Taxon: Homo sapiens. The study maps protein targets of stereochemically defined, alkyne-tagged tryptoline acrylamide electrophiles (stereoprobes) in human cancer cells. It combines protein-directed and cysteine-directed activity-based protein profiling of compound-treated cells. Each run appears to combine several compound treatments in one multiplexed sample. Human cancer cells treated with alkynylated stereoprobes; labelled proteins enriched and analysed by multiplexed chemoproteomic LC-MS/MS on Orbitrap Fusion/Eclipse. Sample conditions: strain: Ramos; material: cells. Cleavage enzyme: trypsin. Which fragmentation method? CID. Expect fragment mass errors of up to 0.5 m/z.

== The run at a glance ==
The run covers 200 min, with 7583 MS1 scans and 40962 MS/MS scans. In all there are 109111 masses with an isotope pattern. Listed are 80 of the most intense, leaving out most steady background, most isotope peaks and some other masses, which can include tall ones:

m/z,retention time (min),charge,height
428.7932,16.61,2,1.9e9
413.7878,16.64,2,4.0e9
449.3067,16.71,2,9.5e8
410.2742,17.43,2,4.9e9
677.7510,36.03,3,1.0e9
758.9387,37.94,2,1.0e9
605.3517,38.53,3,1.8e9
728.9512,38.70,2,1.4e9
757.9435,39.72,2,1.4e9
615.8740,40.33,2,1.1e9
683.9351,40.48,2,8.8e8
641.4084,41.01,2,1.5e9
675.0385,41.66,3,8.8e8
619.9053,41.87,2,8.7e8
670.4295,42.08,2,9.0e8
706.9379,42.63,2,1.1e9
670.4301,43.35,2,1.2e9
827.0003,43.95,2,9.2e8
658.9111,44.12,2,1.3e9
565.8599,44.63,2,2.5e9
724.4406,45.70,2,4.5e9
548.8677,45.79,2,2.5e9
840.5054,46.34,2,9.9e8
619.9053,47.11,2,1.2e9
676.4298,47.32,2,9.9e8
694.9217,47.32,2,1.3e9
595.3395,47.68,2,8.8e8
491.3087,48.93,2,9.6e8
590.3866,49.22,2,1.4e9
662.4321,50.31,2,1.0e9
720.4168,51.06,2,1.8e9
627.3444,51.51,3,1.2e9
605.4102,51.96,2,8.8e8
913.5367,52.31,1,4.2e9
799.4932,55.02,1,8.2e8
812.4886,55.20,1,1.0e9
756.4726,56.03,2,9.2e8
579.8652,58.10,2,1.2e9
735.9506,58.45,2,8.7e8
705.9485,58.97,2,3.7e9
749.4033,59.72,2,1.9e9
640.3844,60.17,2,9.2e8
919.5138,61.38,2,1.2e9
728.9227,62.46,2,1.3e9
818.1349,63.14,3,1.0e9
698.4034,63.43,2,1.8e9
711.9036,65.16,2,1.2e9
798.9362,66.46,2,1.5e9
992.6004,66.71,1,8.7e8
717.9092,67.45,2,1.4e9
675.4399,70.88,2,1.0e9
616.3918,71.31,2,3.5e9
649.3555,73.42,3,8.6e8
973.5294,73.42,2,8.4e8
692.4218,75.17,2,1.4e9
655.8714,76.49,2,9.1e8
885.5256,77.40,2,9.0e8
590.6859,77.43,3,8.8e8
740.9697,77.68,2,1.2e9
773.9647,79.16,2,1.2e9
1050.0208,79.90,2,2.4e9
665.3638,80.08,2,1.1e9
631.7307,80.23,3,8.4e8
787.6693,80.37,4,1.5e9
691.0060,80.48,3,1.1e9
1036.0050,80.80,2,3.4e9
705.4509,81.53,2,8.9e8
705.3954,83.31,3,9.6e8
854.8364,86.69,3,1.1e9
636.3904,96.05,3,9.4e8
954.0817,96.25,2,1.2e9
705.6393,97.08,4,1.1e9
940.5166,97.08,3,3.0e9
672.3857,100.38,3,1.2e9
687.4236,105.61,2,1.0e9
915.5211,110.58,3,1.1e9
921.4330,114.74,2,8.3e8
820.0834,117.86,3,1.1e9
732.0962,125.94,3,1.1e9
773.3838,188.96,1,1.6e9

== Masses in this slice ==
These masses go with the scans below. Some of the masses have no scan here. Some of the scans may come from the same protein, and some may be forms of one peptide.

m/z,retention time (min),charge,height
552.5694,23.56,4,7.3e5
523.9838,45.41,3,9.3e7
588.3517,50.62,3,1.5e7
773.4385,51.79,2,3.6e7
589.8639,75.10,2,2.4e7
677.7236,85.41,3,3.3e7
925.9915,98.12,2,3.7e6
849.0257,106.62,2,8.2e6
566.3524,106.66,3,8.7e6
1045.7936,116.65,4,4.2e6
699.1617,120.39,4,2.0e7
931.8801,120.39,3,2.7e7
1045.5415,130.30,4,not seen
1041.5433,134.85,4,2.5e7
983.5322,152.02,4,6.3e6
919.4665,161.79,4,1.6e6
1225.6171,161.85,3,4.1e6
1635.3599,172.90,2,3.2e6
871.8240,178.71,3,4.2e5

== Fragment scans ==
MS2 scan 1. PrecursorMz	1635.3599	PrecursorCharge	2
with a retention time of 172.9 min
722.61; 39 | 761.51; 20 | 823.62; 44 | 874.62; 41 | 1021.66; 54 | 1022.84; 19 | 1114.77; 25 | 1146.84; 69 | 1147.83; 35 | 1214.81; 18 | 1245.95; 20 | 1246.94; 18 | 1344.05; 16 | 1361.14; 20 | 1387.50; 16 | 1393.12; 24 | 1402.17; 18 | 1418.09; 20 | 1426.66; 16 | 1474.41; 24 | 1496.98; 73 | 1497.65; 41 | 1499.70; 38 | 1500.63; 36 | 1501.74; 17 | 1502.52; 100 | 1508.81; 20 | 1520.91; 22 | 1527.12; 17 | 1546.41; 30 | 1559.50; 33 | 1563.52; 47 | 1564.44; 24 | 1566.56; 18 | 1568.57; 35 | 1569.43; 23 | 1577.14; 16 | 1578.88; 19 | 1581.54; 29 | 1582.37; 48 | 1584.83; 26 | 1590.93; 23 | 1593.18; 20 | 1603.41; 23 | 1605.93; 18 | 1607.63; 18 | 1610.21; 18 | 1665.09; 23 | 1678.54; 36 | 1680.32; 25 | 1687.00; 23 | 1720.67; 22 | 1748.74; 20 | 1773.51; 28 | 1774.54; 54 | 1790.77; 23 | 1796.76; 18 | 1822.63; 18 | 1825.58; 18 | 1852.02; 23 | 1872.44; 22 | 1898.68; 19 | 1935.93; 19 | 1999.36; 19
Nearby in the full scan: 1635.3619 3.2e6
Suggested sequence: (+304.21)-VDLELFPSPDMEC(+57.02)ADVPLLTPSSK(+304.21) selected as M+1
Conf.: high
From: Protein C-ets-1 (ETS1, P14921)
Fragment annotation:
722.61 → y4
823.62 → y5
1146.84 → y8
1245.95 → y9
1852.02 → y14
761.51 → b4
874.62 → b5
1021.66 → b6
1520.91 → a11
1022.84 → b6 M+1
1147.83 → y8 M+1
1246.94 → y9 M+1

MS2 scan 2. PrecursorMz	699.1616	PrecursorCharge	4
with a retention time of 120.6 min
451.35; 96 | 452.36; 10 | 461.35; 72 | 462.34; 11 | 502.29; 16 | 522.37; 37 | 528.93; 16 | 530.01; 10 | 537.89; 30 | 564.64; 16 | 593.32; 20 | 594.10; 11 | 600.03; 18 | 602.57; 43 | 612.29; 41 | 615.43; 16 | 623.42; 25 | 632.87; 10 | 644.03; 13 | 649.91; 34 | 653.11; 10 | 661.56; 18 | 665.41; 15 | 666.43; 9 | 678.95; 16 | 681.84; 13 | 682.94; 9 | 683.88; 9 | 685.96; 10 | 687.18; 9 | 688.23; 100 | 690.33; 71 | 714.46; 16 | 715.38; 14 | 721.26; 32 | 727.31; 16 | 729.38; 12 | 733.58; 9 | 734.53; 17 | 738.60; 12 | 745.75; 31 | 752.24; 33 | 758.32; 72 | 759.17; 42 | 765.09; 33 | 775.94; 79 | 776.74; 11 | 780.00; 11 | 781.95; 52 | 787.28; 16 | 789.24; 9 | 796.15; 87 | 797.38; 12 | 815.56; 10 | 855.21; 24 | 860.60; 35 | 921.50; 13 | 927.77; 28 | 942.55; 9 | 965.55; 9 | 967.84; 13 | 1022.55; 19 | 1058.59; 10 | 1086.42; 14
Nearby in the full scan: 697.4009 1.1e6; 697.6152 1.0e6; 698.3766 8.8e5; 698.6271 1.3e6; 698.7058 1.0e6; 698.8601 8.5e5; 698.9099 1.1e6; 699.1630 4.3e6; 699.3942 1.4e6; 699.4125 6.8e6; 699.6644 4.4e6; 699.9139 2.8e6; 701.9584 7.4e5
Suggested sequence: ISDSVLVDIK(+304.21)DTEPLIQTAK(+304.21)
Conf.: very high
From: T-complex protein 1 subunit epsilon (CCT5, P48643)
Fragment annotation:
451.35 → y1
522.37 → y2
623.42 → y3
602.57 → y8++
653.11 → y9++
765.09 → y15+++
502.29 → b5
615.43 → b6
714.46 → b7
942.55 → b9
688.23 → b10++
745.75 → b11++
796.15 → b12++
860.60 → b13++
965.55 → b15++
1086.42 → b17++
452.36 → y1 M+1

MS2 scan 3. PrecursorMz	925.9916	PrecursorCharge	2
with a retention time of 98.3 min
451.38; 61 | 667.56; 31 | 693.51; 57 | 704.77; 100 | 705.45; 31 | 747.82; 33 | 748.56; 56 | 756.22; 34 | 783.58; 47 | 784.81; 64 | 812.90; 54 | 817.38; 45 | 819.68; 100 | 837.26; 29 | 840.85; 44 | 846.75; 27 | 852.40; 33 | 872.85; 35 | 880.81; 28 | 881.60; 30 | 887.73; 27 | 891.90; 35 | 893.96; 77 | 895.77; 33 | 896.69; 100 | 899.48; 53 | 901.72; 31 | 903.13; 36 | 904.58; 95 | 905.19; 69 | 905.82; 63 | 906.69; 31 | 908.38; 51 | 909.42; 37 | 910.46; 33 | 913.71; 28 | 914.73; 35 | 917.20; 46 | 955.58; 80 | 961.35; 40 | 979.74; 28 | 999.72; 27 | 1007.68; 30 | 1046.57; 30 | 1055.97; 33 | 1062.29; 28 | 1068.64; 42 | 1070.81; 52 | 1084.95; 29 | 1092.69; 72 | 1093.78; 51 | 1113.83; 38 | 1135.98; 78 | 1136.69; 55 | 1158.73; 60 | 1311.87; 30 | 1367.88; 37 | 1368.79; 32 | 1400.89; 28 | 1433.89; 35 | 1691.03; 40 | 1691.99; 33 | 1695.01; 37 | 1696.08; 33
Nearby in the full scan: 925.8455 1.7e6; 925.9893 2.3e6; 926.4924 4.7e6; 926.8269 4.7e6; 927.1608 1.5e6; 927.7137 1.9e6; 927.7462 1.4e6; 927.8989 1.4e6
Suggested sequence: (+304.21)-IC(+57.02)DFDLGSGMK(+304.21)
Conf.: very high
From: MAP kinase-interacting serine/threonine-protein kinase 1 (MKNK1, Q9BUB5)
Fragment annotation:
451.38 → y1
783.58 → y5
896.69 → y6
1158.73 → y8
1433.89 → y10
693.51 → b3
955.58 → b5
1068.64 → b6
1400.89 → b10
917.20 → p-H2O++

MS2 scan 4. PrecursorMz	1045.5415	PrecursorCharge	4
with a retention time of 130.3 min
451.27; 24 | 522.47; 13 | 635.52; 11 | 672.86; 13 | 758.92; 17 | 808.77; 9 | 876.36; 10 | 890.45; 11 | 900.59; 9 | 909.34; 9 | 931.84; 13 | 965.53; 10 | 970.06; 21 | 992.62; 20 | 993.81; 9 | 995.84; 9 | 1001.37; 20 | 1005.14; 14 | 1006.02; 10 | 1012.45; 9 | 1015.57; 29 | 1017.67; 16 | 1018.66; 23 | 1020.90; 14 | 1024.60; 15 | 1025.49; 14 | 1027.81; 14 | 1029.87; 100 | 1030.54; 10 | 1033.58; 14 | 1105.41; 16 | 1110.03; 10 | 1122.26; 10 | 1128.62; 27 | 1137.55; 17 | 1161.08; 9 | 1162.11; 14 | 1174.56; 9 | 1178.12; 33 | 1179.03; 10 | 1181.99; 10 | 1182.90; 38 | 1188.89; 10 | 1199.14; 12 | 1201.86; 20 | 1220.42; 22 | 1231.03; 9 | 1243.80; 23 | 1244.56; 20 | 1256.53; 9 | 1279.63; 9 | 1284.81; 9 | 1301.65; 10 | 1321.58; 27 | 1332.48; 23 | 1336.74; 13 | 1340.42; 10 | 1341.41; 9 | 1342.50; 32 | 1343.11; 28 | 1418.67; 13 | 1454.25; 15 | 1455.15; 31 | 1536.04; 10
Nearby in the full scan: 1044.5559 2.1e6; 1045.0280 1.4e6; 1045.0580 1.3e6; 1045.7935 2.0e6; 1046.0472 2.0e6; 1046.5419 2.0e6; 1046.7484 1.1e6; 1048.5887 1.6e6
Suggested sequence: (+304.21)-M(+15.99)MVDK(+304.21)DGDVTVTNDGATILSMMDVDHQIAK(+304.21)
Conf.: moderate
Also possible: (+304.21)-MM(+15.99)VDK(+304.21)DGDVTVTNDGATILSMMDVDHQIAK(+304.21), very low
From: T-complex protein 1 subunit epsilon (CCT5, P48643)
Fragment annotation for the leading candidate:
451.27 → y1
522.47 → y2
635.52 → y3
900.59 → y5
1015.57 → y6
1017.67 → y16++
1182.90 → y19++
1332.48 → y22++
1418.67 → y24++
758.92 → b8++
1137.55 → b16++
1301.65 → b19++
672.86 → b6++ or y16-H2O+++
1128.62 → b16-H2O++ or y26+++

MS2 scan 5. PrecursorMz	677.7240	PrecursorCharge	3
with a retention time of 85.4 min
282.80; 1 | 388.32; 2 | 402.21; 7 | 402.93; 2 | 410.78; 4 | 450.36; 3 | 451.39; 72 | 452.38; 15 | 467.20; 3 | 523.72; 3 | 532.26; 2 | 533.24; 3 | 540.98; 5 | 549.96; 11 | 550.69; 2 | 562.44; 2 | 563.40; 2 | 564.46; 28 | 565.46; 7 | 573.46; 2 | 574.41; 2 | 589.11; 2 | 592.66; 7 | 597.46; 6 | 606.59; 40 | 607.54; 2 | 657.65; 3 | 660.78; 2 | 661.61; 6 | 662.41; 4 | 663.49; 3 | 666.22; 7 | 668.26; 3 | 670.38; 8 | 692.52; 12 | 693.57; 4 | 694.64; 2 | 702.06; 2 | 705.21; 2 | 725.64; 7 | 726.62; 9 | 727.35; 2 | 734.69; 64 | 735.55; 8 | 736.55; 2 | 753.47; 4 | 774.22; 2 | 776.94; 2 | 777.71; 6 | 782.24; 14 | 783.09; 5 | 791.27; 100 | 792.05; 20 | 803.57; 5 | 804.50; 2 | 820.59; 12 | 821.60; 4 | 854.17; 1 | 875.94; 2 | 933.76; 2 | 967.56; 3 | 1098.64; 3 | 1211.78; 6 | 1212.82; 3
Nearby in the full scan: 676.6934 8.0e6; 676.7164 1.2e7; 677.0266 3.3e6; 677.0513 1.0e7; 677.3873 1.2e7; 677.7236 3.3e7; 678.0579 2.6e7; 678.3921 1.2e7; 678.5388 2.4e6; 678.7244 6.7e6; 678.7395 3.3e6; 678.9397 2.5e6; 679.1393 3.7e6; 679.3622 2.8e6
Suggested sequence: EK(+304.21)FEEMIQQIK(+304.21)
Conf.: very high
From: T-complex protein 1 subunit epsilon (CCT5, P48643)
Fragment annotation:
451.39 → y1
564.46 → y2
692.52 → y3
820.59 → y4
562.44 → b2
967.56 → b5
1098.64 → b6
549.96 → b6++
1211.78 → b7
606.59 → b7++
670.38 → b8++
734.69 → b9++
791.27 → b10++
803.57 → y4-NH3
726.62 → y9-H2O++
540.98 → b6-H2O++
782.24 → b10-H2O++
452.38 → y1 M+1
565.46 → y2 M+1
693.57 → y3 M+1
804.50 → y4-NH3 M+1
821.60 → y4 M+1
1212.82 → b7 M+1

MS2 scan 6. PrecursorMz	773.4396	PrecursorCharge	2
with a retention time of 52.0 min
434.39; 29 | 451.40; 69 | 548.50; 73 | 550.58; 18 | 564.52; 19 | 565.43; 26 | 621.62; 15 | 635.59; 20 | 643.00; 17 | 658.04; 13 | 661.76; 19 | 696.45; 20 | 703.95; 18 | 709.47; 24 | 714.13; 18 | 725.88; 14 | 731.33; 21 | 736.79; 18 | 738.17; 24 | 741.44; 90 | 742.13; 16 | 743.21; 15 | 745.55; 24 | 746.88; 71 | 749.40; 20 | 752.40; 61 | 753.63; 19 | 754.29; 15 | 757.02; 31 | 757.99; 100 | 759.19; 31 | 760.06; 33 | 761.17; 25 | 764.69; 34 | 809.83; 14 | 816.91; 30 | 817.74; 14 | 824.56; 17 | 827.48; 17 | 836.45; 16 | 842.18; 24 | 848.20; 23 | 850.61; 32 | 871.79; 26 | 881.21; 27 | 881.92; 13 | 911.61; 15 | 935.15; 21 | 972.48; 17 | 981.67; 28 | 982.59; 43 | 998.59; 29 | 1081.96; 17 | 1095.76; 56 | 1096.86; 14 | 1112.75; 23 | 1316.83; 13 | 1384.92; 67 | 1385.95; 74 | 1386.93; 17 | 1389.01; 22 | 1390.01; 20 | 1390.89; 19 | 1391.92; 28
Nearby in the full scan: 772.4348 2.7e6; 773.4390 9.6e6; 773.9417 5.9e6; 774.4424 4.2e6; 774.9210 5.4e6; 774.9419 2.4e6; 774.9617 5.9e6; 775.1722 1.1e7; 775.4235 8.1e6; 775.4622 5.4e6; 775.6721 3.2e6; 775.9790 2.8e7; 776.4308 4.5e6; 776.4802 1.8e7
Suggested sequence: (+304.21)-EMMSQALK(+304.21)
Conf.: high
From: Protein C-ets-1 (ETS1, P14921)
Fragment annotation:
451.40 → y1
564.52 → y2
635.59 → y3
850.61 → y5
981.67 → y6
1112.75 → y7
434.39 → b1
565.43 → b2
696.45 → b3
911.61 → b5
982.59 → b6
1095.76 → b7
764.69 → p-H2O++
1096.86 → b7 M+1

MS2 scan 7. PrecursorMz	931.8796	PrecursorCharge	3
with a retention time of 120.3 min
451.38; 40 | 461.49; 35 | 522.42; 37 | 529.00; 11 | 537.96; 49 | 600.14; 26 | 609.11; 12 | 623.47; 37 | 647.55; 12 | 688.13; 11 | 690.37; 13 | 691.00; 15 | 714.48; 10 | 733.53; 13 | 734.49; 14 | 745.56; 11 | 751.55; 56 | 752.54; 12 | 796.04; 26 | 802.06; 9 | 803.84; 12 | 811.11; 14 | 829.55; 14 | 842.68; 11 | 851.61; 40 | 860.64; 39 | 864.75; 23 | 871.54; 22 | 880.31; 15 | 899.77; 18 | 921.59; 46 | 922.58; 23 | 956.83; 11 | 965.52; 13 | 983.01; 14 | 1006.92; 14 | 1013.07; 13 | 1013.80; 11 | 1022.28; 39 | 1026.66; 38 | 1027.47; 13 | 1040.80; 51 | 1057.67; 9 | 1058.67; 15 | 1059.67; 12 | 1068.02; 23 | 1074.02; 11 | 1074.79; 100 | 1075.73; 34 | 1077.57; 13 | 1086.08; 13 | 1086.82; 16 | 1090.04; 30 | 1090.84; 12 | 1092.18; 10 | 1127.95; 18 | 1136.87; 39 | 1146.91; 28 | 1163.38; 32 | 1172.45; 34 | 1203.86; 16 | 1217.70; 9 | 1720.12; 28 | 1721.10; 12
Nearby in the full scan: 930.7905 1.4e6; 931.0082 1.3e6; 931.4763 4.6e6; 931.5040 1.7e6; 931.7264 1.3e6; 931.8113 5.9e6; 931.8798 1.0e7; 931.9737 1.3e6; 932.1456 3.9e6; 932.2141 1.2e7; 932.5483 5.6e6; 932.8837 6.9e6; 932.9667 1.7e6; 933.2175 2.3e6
The same neutral mass as scan 2, at another charge and at about the same time. The peaks in common include scan 2's b11++, b12++, b13++, b15++, b17++, y1, y2 and y3.
Suggested sequence: ISDSVLVDIK(+304.21)DTEPLIQTAK(+304.21)
Conf.: very high
From: T-complex protein 1 subunit epsilon (CCT5, P48643)
Fragment annotation:
451.38 → y1
522.42 → y2
623.47 → y3
751.55 → y4
864.75 → y5
1074.79 → y7
537.96 → y7++
1203.86 → y8
1040.80 → y13++
1146.91 → y15++
714.48 → b7
829.55 → b8
688.13 → b10++
745.56 → b11++
796.04 → b12++
1720.12 → b13
860.64 → b13++
965.52 → b15++
1022.28 → b16++
1086.08 → b17++
1136.87 → b18++
1172.45 → b19++
733.53 → y4-H2O
734.49 → y4-NH3
851.61 → b13-H2O++
956.83 → b15-H2O++
1127.95 → b18-H2O++
1163.38 → b19-H2O++
752.54 → y4 M+1
1075.73 → y7 M+1
1721.10 → b13 M+1

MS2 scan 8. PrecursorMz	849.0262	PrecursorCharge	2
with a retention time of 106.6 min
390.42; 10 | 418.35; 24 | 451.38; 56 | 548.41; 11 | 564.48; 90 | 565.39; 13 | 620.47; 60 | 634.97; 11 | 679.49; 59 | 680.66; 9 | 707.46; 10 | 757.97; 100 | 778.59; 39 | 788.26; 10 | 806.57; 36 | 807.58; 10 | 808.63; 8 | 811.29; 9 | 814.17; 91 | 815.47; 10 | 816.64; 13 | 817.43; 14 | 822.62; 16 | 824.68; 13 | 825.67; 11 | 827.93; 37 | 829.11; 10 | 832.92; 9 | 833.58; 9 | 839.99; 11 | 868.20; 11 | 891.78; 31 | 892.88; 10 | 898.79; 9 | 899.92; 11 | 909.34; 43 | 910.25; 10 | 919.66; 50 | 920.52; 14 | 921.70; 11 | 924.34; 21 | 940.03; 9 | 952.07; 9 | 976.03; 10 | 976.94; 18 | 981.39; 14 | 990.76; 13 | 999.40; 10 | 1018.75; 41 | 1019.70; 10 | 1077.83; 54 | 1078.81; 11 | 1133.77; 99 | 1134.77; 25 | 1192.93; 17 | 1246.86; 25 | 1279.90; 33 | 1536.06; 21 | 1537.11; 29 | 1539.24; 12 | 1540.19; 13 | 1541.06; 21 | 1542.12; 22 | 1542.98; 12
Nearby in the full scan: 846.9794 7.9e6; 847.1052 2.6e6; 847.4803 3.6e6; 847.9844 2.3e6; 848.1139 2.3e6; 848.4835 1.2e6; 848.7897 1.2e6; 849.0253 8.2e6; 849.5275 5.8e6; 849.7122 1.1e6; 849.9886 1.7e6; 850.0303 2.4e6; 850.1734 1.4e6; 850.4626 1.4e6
Suggested sequence: (+304.21)-ISDSVLVDIK(+304.21)
Conf.: very high
From: T-complex protein 1 subunit epsilon (CCT5, P48643)
Fragment annotation:
451.38 → y1
564.48 → y2
679.49 → y3
778.59 → y4
891.78 → y5
990.76 → y6
1077.83 → y7
1192.93 → y8
1279.90 → y9
418.35 → b1
620.47 → b3
707.46 → b4
806.57 → b5
919.66 → b6
1018.75 → b7
1133.77 → b8
1246.86 → b9
390.42 → a1
839.99 → p-H2O++
565.39 → y2 M+1
680.66 → y3 M+1
807.58 → b5 M+1
892.88 → y5 M+1
920.52 → b6 M+1
1019.70 → b7 M+1
1078.81 → y7 M+1
1134.77 → b8 M+1

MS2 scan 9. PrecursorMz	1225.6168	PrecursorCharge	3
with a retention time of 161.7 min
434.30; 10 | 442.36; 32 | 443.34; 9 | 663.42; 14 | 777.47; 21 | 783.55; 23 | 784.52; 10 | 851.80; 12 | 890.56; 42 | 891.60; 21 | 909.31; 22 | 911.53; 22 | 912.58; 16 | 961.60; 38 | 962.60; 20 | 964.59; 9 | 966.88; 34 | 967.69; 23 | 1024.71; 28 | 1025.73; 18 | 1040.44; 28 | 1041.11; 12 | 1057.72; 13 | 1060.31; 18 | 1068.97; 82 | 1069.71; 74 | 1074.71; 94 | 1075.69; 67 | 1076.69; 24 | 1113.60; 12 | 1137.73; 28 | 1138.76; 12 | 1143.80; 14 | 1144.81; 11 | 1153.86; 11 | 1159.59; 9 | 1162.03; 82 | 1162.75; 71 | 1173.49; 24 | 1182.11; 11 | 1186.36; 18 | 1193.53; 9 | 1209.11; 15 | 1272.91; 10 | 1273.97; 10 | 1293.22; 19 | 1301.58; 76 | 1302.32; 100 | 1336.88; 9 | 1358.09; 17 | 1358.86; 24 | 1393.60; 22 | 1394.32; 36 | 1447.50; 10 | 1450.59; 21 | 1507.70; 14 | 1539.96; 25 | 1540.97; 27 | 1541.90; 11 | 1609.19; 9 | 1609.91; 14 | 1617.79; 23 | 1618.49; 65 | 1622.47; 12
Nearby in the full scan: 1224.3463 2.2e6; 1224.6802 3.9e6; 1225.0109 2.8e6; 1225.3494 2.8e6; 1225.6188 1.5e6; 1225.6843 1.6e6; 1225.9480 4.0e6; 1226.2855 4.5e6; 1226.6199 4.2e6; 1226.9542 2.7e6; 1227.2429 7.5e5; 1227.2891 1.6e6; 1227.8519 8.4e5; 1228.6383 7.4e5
Suggested sequence: (+304.21)-ETGANLAIC(+47.98)QWGFDDEANHLLLQNNLPAVR
Conf.: high
From: T-complex protein 1 subunit epsilon (CCT5, P48643)
Fragment annotation:
442.36 → y4
783.55 → y7
911.53 → y8
1024.71 → y9
1137.73 → y10
851.80 → y15++
909.31 → y16++
1040.44 → y18++
1068.97 → y19++
1162.03 → y20++
1301.58 → y22++
1358.09 → y23++
1393.60 → y24++
434.30 → b1
663.42 → b4
777.47 → b5
890.56 → b6
961.60 → b7
1074.71 → b8
1539.96 → b11
1057.72 → b8-NH3
966.88 → y17++ or y25+++
443.34 → y4 M+1
784.52 → y7 M+1
891.60 → b6 M+1
962.60 → b7 M+1
1025.73 → y9 M+1
1075.69 → b8 M+1
1138.76 → y10 M+1
1540.97 → b11 M+1

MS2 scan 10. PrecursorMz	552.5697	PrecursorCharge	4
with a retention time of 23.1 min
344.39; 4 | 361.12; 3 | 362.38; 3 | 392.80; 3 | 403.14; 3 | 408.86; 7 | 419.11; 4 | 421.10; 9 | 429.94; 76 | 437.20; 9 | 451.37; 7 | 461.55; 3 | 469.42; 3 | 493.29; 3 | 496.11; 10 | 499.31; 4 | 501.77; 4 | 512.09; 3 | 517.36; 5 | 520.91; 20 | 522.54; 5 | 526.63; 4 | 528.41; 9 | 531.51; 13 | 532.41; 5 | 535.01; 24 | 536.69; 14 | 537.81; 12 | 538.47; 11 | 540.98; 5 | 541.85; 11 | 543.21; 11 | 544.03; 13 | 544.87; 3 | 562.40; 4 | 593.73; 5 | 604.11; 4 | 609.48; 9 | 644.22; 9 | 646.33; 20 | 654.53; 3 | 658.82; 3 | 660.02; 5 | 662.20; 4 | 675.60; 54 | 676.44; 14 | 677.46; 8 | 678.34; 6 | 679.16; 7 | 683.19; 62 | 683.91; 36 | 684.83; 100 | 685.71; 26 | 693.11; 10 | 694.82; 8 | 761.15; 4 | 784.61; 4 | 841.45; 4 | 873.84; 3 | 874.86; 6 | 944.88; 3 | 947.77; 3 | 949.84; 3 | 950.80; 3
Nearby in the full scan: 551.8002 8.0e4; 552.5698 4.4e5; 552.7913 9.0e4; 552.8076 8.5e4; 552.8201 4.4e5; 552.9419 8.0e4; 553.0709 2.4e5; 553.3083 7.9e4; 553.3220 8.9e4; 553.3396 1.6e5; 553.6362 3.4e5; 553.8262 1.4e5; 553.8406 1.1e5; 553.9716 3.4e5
Suggested sequence: (+304.21)-RPESFTTPEGPK(+304.21)PR
Conf.: high
From: Histone RNA hairpin-binding protein (SLBP, Q14493)
Fragment annotation:
543.21 → y7++
644.22 → y9++
562.40 → b7++
675.60 → b9++
646.33 → b12+++
429.94 → y9+++ or y5++

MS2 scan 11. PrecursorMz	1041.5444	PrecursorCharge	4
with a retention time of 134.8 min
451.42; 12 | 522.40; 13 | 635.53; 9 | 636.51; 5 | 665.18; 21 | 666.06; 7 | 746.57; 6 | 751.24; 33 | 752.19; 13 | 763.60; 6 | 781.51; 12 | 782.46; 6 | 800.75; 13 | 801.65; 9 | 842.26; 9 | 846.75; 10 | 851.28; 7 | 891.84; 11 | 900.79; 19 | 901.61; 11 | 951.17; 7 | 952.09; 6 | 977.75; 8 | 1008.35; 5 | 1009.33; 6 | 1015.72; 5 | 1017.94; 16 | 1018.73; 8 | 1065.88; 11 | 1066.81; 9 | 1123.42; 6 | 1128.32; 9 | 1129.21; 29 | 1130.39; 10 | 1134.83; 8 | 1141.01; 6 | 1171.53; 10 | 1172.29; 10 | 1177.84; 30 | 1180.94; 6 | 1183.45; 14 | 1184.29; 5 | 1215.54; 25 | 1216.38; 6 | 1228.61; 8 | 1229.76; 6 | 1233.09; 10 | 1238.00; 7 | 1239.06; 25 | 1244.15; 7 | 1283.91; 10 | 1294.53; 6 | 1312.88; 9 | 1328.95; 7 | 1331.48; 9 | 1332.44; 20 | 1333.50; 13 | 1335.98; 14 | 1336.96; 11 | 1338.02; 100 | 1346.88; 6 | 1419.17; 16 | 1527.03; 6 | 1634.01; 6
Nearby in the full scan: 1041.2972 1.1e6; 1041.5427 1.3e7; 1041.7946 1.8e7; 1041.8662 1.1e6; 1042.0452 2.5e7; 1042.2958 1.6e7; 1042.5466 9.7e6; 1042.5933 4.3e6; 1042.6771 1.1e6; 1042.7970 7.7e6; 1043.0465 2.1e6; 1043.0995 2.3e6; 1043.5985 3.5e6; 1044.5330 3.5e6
Suggested sequence: (+304.21)-MMVDK(+304.21)DGDVTVTNDGATILSMMDVDHQIAK(+304.21)
Conf.: very high
From: T-complex protein 1 subunit epsilon (CCT5, P48643)
Fragment annotation:
451.42 → y1
522.40 → y2
635.53 → y3
763.60 → y4
1015.72 → y6
846.75 → y12++
1017.94 → y16++
1332.44 → y22++
781.51 → b4
1328.95 → b6
665.18 → b6++
751.24 → b8++
800.75 → b9++
851.28 → b10++
951.17 → b12++
1008.35 → b13++
1065.88 → b14++
900.79 → y5 or b11++
782.46 → b4 M+1

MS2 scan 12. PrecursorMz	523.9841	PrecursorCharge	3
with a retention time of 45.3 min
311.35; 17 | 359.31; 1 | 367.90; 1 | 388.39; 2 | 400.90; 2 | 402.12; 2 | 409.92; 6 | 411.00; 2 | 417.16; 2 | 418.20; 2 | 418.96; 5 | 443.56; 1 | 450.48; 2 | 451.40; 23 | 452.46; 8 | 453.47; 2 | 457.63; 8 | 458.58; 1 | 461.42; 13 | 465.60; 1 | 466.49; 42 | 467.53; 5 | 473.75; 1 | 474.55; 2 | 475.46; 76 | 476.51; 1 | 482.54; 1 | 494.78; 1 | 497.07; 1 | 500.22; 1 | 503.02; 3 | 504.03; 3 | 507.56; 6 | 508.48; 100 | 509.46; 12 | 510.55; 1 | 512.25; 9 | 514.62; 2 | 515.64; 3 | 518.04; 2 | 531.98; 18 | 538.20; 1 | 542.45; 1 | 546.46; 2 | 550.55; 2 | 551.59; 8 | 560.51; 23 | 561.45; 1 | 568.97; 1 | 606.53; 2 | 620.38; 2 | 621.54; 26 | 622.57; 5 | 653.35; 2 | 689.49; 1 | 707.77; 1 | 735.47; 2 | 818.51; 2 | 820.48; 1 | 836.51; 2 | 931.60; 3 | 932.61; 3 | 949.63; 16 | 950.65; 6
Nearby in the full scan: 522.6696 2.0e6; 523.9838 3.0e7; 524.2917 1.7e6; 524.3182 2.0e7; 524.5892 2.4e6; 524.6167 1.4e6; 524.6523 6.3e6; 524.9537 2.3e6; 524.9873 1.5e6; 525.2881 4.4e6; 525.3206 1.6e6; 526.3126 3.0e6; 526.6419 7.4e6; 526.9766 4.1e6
Suggested sequence: QQHVIETLIGK(+304.21)
Conf.: very high
From: T-complex protein 1 subunit epsilon (CCT5, P48643)
Fragment annotation:
451.40 → y1
508.48 → y2
621.54 → y3
311.35 → y3++
735.47 → b6
836.51 → b7
949.63 → b8
475.46 → b8++
531.98 → b9++
560.51 → b10++
931.60 → b8-H2O
932.61 → b8-NH3
466.49 → b8-H2O++
551.59 → b10-H2O++
452.46 → y1 M+1
509.46 → y2 M+1
622.57 → y3 M+1
950.65 → b8 M+1

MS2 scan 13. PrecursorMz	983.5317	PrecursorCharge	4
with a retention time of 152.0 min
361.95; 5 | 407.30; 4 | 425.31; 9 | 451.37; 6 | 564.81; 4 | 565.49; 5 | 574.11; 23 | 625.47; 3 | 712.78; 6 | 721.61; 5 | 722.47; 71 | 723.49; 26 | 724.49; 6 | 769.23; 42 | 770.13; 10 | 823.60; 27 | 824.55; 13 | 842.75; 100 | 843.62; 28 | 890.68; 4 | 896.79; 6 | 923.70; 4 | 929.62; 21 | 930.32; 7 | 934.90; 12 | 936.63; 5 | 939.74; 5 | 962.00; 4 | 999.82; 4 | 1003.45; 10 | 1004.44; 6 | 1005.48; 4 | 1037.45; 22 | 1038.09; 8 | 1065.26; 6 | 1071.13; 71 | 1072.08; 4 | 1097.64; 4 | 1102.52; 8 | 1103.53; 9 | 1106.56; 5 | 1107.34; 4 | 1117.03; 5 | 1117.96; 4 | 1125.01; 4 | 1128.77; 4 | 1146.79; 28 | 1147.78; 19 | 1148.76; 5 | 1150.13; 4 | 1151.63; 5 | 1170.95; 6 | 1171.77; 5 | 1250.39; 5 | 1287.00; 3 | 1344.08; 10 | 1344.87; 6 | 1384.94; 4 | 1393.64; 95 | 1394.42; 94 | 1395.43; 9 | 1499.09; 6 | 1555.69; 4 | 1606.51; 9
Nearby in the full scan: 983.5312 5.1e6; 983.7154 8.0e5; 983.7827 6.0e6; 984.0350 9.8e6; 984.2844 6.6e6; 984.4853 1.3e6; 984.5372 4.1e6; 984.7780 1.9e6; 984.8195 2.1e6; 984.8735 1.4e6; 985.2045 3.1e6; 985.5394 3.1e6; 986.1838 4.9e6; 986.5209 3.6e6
Suggested sequence: (+304.21)-TEK(+304.21)VDLELFPSPDMEC(+57.02)ADVPLLTPSSK(+304.21)
Conf.: very high
From: Protein C-ets-1 (ETS1, P14921)
Fragment annotation:
451.37 → y1
625.47 → y3
722.47 → y4
361.95 → y4++
823.60 → y5
936.63 → y6
1146.79 → y8
574.11 → y8++
769.23 → b8++
842.75 → b9++
934.90 → b11++
1170.95 → b15++
1344.08 → b18++
1393.64 → b19++
1128.77 → y8-H2O
939.74 → a3
723.49 → y4 M+1
824.55 → y5 M+1
1147.78 → y8 M+1

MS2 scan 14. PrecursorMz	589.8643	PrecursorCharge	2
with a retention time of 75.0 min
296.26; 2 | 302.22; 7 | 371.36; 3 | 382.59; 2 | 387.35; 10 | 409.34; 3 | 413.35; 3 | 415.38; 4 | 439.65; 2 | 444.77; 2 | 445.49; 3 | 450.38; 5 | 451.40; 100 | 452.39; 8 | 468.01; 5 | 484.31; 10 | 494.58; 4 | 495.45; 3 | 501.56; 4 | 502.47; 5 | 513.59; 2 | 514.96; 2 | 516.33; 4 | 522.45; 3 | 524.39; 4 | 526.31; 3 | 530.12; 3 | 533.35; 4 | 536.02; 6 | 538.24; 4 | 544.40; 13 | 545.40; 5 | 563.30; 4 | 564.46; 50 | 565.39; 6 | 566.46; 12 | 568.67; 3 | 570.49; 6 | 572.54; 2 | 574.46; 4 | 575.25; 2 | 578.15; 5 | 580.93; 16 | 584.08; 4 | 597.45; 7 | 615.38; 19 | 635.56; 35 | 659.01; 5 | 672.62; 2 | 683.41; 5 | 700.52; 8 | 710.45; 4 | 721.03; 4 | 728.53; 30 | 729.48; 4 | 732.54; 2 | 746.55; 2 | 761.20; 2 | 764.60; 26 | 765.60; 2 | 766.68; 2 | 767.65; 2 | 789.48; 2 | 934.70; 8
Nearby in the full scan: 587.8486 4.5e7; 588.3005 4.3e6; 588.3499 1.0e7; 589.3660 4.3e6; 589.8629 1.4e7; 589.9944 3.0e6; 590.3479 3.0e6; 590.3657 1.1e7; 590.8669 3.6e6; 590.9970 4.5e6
Suggested sequence: LMGLEALK(+304.21)
Conf.: very high
From: T-complex protein 1 subunit epsilon (CCT5, P48643)
Fragment annotation:
451.40 → y1
564.46 → y2
635.56 → y3
764.60 → y4
934.70 → y6
302.22 → b3
415.38 → b4
544.40 → b5
615.38 → b6
728.53 → b7
746.55 → y4-H2O
526.31 → b5-H2O
597.45 → b6-H2O
710.45 → b7-H2O
387.35 → a4
580.93 → p-H2O++
452.39 → y1 M+1
545.40 → b5 M+1
565.39 → y2 M+1
729.48 → b7 M+1
765.60 → y4 M+1

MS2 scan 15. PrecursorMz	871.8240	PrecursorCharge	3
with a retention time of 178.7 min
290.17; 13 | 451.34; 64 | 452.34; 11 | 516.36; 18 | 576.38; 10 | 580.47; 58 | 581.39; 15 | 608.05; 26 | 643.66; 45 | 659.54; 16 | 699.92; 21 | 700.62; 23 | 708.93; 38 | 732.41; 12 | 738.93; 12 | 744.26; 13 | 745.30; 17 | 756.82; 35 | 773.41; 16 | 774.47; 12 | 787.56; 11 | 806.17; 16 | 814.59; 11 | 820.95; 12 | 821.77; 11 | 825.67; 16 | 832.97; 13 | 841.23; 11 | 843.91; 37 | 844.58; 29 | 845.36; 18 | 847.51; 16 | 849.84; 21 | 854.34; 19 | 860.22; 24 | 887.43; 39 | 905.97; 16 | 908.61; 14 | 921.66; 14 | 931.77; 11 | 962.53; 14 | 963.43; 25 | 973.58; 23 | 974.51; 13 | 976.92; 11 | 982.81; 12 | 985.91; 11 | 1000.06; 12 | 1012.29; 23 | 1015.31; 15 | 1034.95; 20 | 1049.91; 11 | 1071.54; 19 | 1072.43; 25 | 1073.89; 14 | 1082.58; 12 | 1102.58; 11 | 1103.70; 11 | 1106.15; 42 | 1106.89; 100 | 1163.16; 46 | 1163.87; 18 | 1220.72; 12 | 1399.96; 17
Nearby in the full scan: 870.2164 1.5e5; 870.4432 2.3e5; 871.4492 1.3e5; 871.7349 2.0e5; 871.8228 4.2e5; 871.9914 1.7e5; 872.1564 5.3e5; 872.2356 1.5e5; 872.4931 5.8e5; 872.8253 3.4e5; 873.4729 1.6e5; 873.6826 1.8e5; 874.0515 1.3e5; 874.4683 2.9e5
Suggested sequence: (+304.21)-TSLGPNVLAGALLEEAEQLLDR
Conf.: high
From: a variant or close relative of T-complex protein 1 subunit epsilon (CCT5, P48643)
Fragment annotation:
290.17 → y2
516.36 → y4
773.41 → y6
844.58 → y7
1102.58 → y9
1399.96 → y12
700.62 → y12++
643.66 → b11++
699.92 → b12++
756.82 → b13++
985.91 → b17++
1049.91 → b18++
1106.15 → b19++
820.95 → y15++ or b14++
973.58 → y8 or b7

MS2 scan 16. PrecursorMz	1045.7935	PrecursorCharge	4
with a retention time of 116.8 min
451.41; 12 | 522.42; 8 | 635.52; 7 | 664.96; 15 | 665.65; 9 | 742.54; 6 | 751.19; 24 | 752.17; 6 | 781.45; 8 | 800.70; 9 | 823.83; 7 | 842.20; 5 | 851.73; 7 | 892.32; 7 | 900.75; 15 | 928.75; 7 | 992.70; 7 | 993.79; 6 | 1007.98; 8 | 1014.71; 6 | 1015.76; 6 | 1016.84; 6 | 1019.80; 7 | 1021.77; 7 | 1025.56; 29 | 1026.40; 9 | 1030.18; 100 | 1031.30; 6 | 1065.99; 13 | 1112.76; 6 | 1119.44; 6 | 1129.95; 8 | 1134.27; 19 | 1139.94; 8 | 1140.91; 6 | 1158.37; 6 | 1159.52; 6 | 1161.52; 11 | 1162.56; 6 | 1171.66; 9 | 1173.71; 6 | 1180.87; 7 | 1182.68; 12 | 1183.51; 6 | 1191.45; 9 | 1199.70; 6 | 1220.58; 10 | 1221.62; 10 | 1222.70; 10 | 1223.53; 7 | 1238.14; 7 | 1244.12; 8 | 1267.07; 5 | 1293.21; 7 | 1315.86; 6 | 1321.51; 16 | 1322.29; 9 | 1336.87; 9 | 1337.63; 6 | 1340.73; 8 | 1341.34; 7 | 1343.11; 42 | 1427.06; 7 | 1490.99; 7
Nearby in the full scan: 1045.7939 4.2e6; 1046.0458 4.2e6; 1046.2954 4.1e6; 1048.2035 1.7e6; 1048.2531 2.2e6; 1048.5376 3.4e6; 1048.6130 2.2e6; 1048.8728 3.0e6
Suggested sequence: (+304.21)-MMVDK(+304.21)DGDVTVTNDGATILSM(+15.99)MDVDHQIAK(+304.21) selected as M+1
Conf.: high
From: T-complex protein 1 subunit epsilon (CCT5, P48643)
Fragment annotation:
451.41 → y1
522.42 → y2
635.52 → y3
1015.76 → y6
1025.56 → y16++
781.45 → b4
664.96 → b6++
751.19 → b8++
800.70 → b9++
1007.98 → b13++
1065.99 → b14++
1129.95 → b16++
1293.21 → b19++
1336.87 → b20++
900.75 → y5 or b11++
1139.94 → y18++ or b26+++

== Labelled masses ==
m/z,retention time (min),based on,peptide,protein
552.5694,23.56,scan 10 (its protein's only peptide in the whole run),(+304.21)-RPESFTTPEGPK(+304.21)PR,SLBP (rests on one peptide)
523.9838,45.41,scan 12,QQHVIETLIGK(+304.21),CCT5
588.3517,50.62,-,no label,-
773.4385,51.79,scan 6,(+304.21)-EMMSQALK(+304.21),ETS1
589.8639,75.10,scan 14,LMGLEALK(+304.21),CCT5
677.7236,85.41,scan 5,EK(+304.21)FEEMIQQIK(+304.21),CCT5
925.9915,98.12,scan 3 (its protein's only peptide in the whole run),(+304.21)-IC(+57.02)DFDLGSGMK(+304.21),MKNK1 (rests on one peptide)
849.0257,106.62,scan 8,(+304.21)-ISDSVLVDIK(+304.21),CCT5
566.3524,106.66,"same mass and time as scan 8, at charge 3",(+304.21)-ISDSVLVDIK(+304.21),CCT5
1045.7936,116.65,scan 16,(+304.21)-MMVDK(+304.21)DGDVTVTNDGATILSM(+15.99)MDVDHQIAK(+304.21) selected as M+1,CCT5
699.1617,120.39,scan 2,ISDSVLVDIK(+304.21)DTEPLIQTAK(+304.21),CCT5
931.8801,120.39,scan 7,ISDSVLVDIK(+304.21)DTEPLIQTAK(+304.21),CCT5
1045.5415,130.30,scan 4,(+304.21)-M(+15.99)MVDK(+304.21)DGDVTVTNDGATILSMMDVDHQIAK(+304.21) (site uncertain),CCT5
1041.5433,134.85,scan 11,(+304.21)-MMVDK(+304.21)DGDVTVTNDGATILSMMDVDHQIAK(+304.21),CCT5
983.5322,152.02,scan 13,(+304.21)-TEK(+304.21)VDLELFPSPDMEC(+57.02)ADVPLLTPSSK(+304.21),ETS1
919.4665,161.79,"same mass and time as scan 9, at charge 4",(+304.21)-ETGANLAIC(+47.98)QWGFDDEANHLLLQNNLPAVR,CCT5
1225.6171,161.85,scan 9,(+304.21)-ETGANLAIC(+47.98)QWGFDDEANHLLLQNNLPAVR,CCT5
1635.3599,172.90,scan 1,(+304.21)-VDLELFPSPDMEC(+57.02)ADVPLLTPSSK(+304.21) selected as M+1,ETS1
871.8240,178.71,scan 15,(+304.21)-TSLGPNVLAGALLEEAEQLLDR,a variant or close relative of CCT5

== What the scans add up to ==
- Scans 1, 6 and 13: 3 peptides of Protein C-ets-1 (ETS1, P14921). These scans cover residues 16-50 of its 441 residues.
- Scans 2, 4, 5, 7, 8, 9, 11, 12, 14, 15 and 16: 8 peptides of T-complex protein 1 subunit epsilon (CCT5, P48643) or of its close relatives.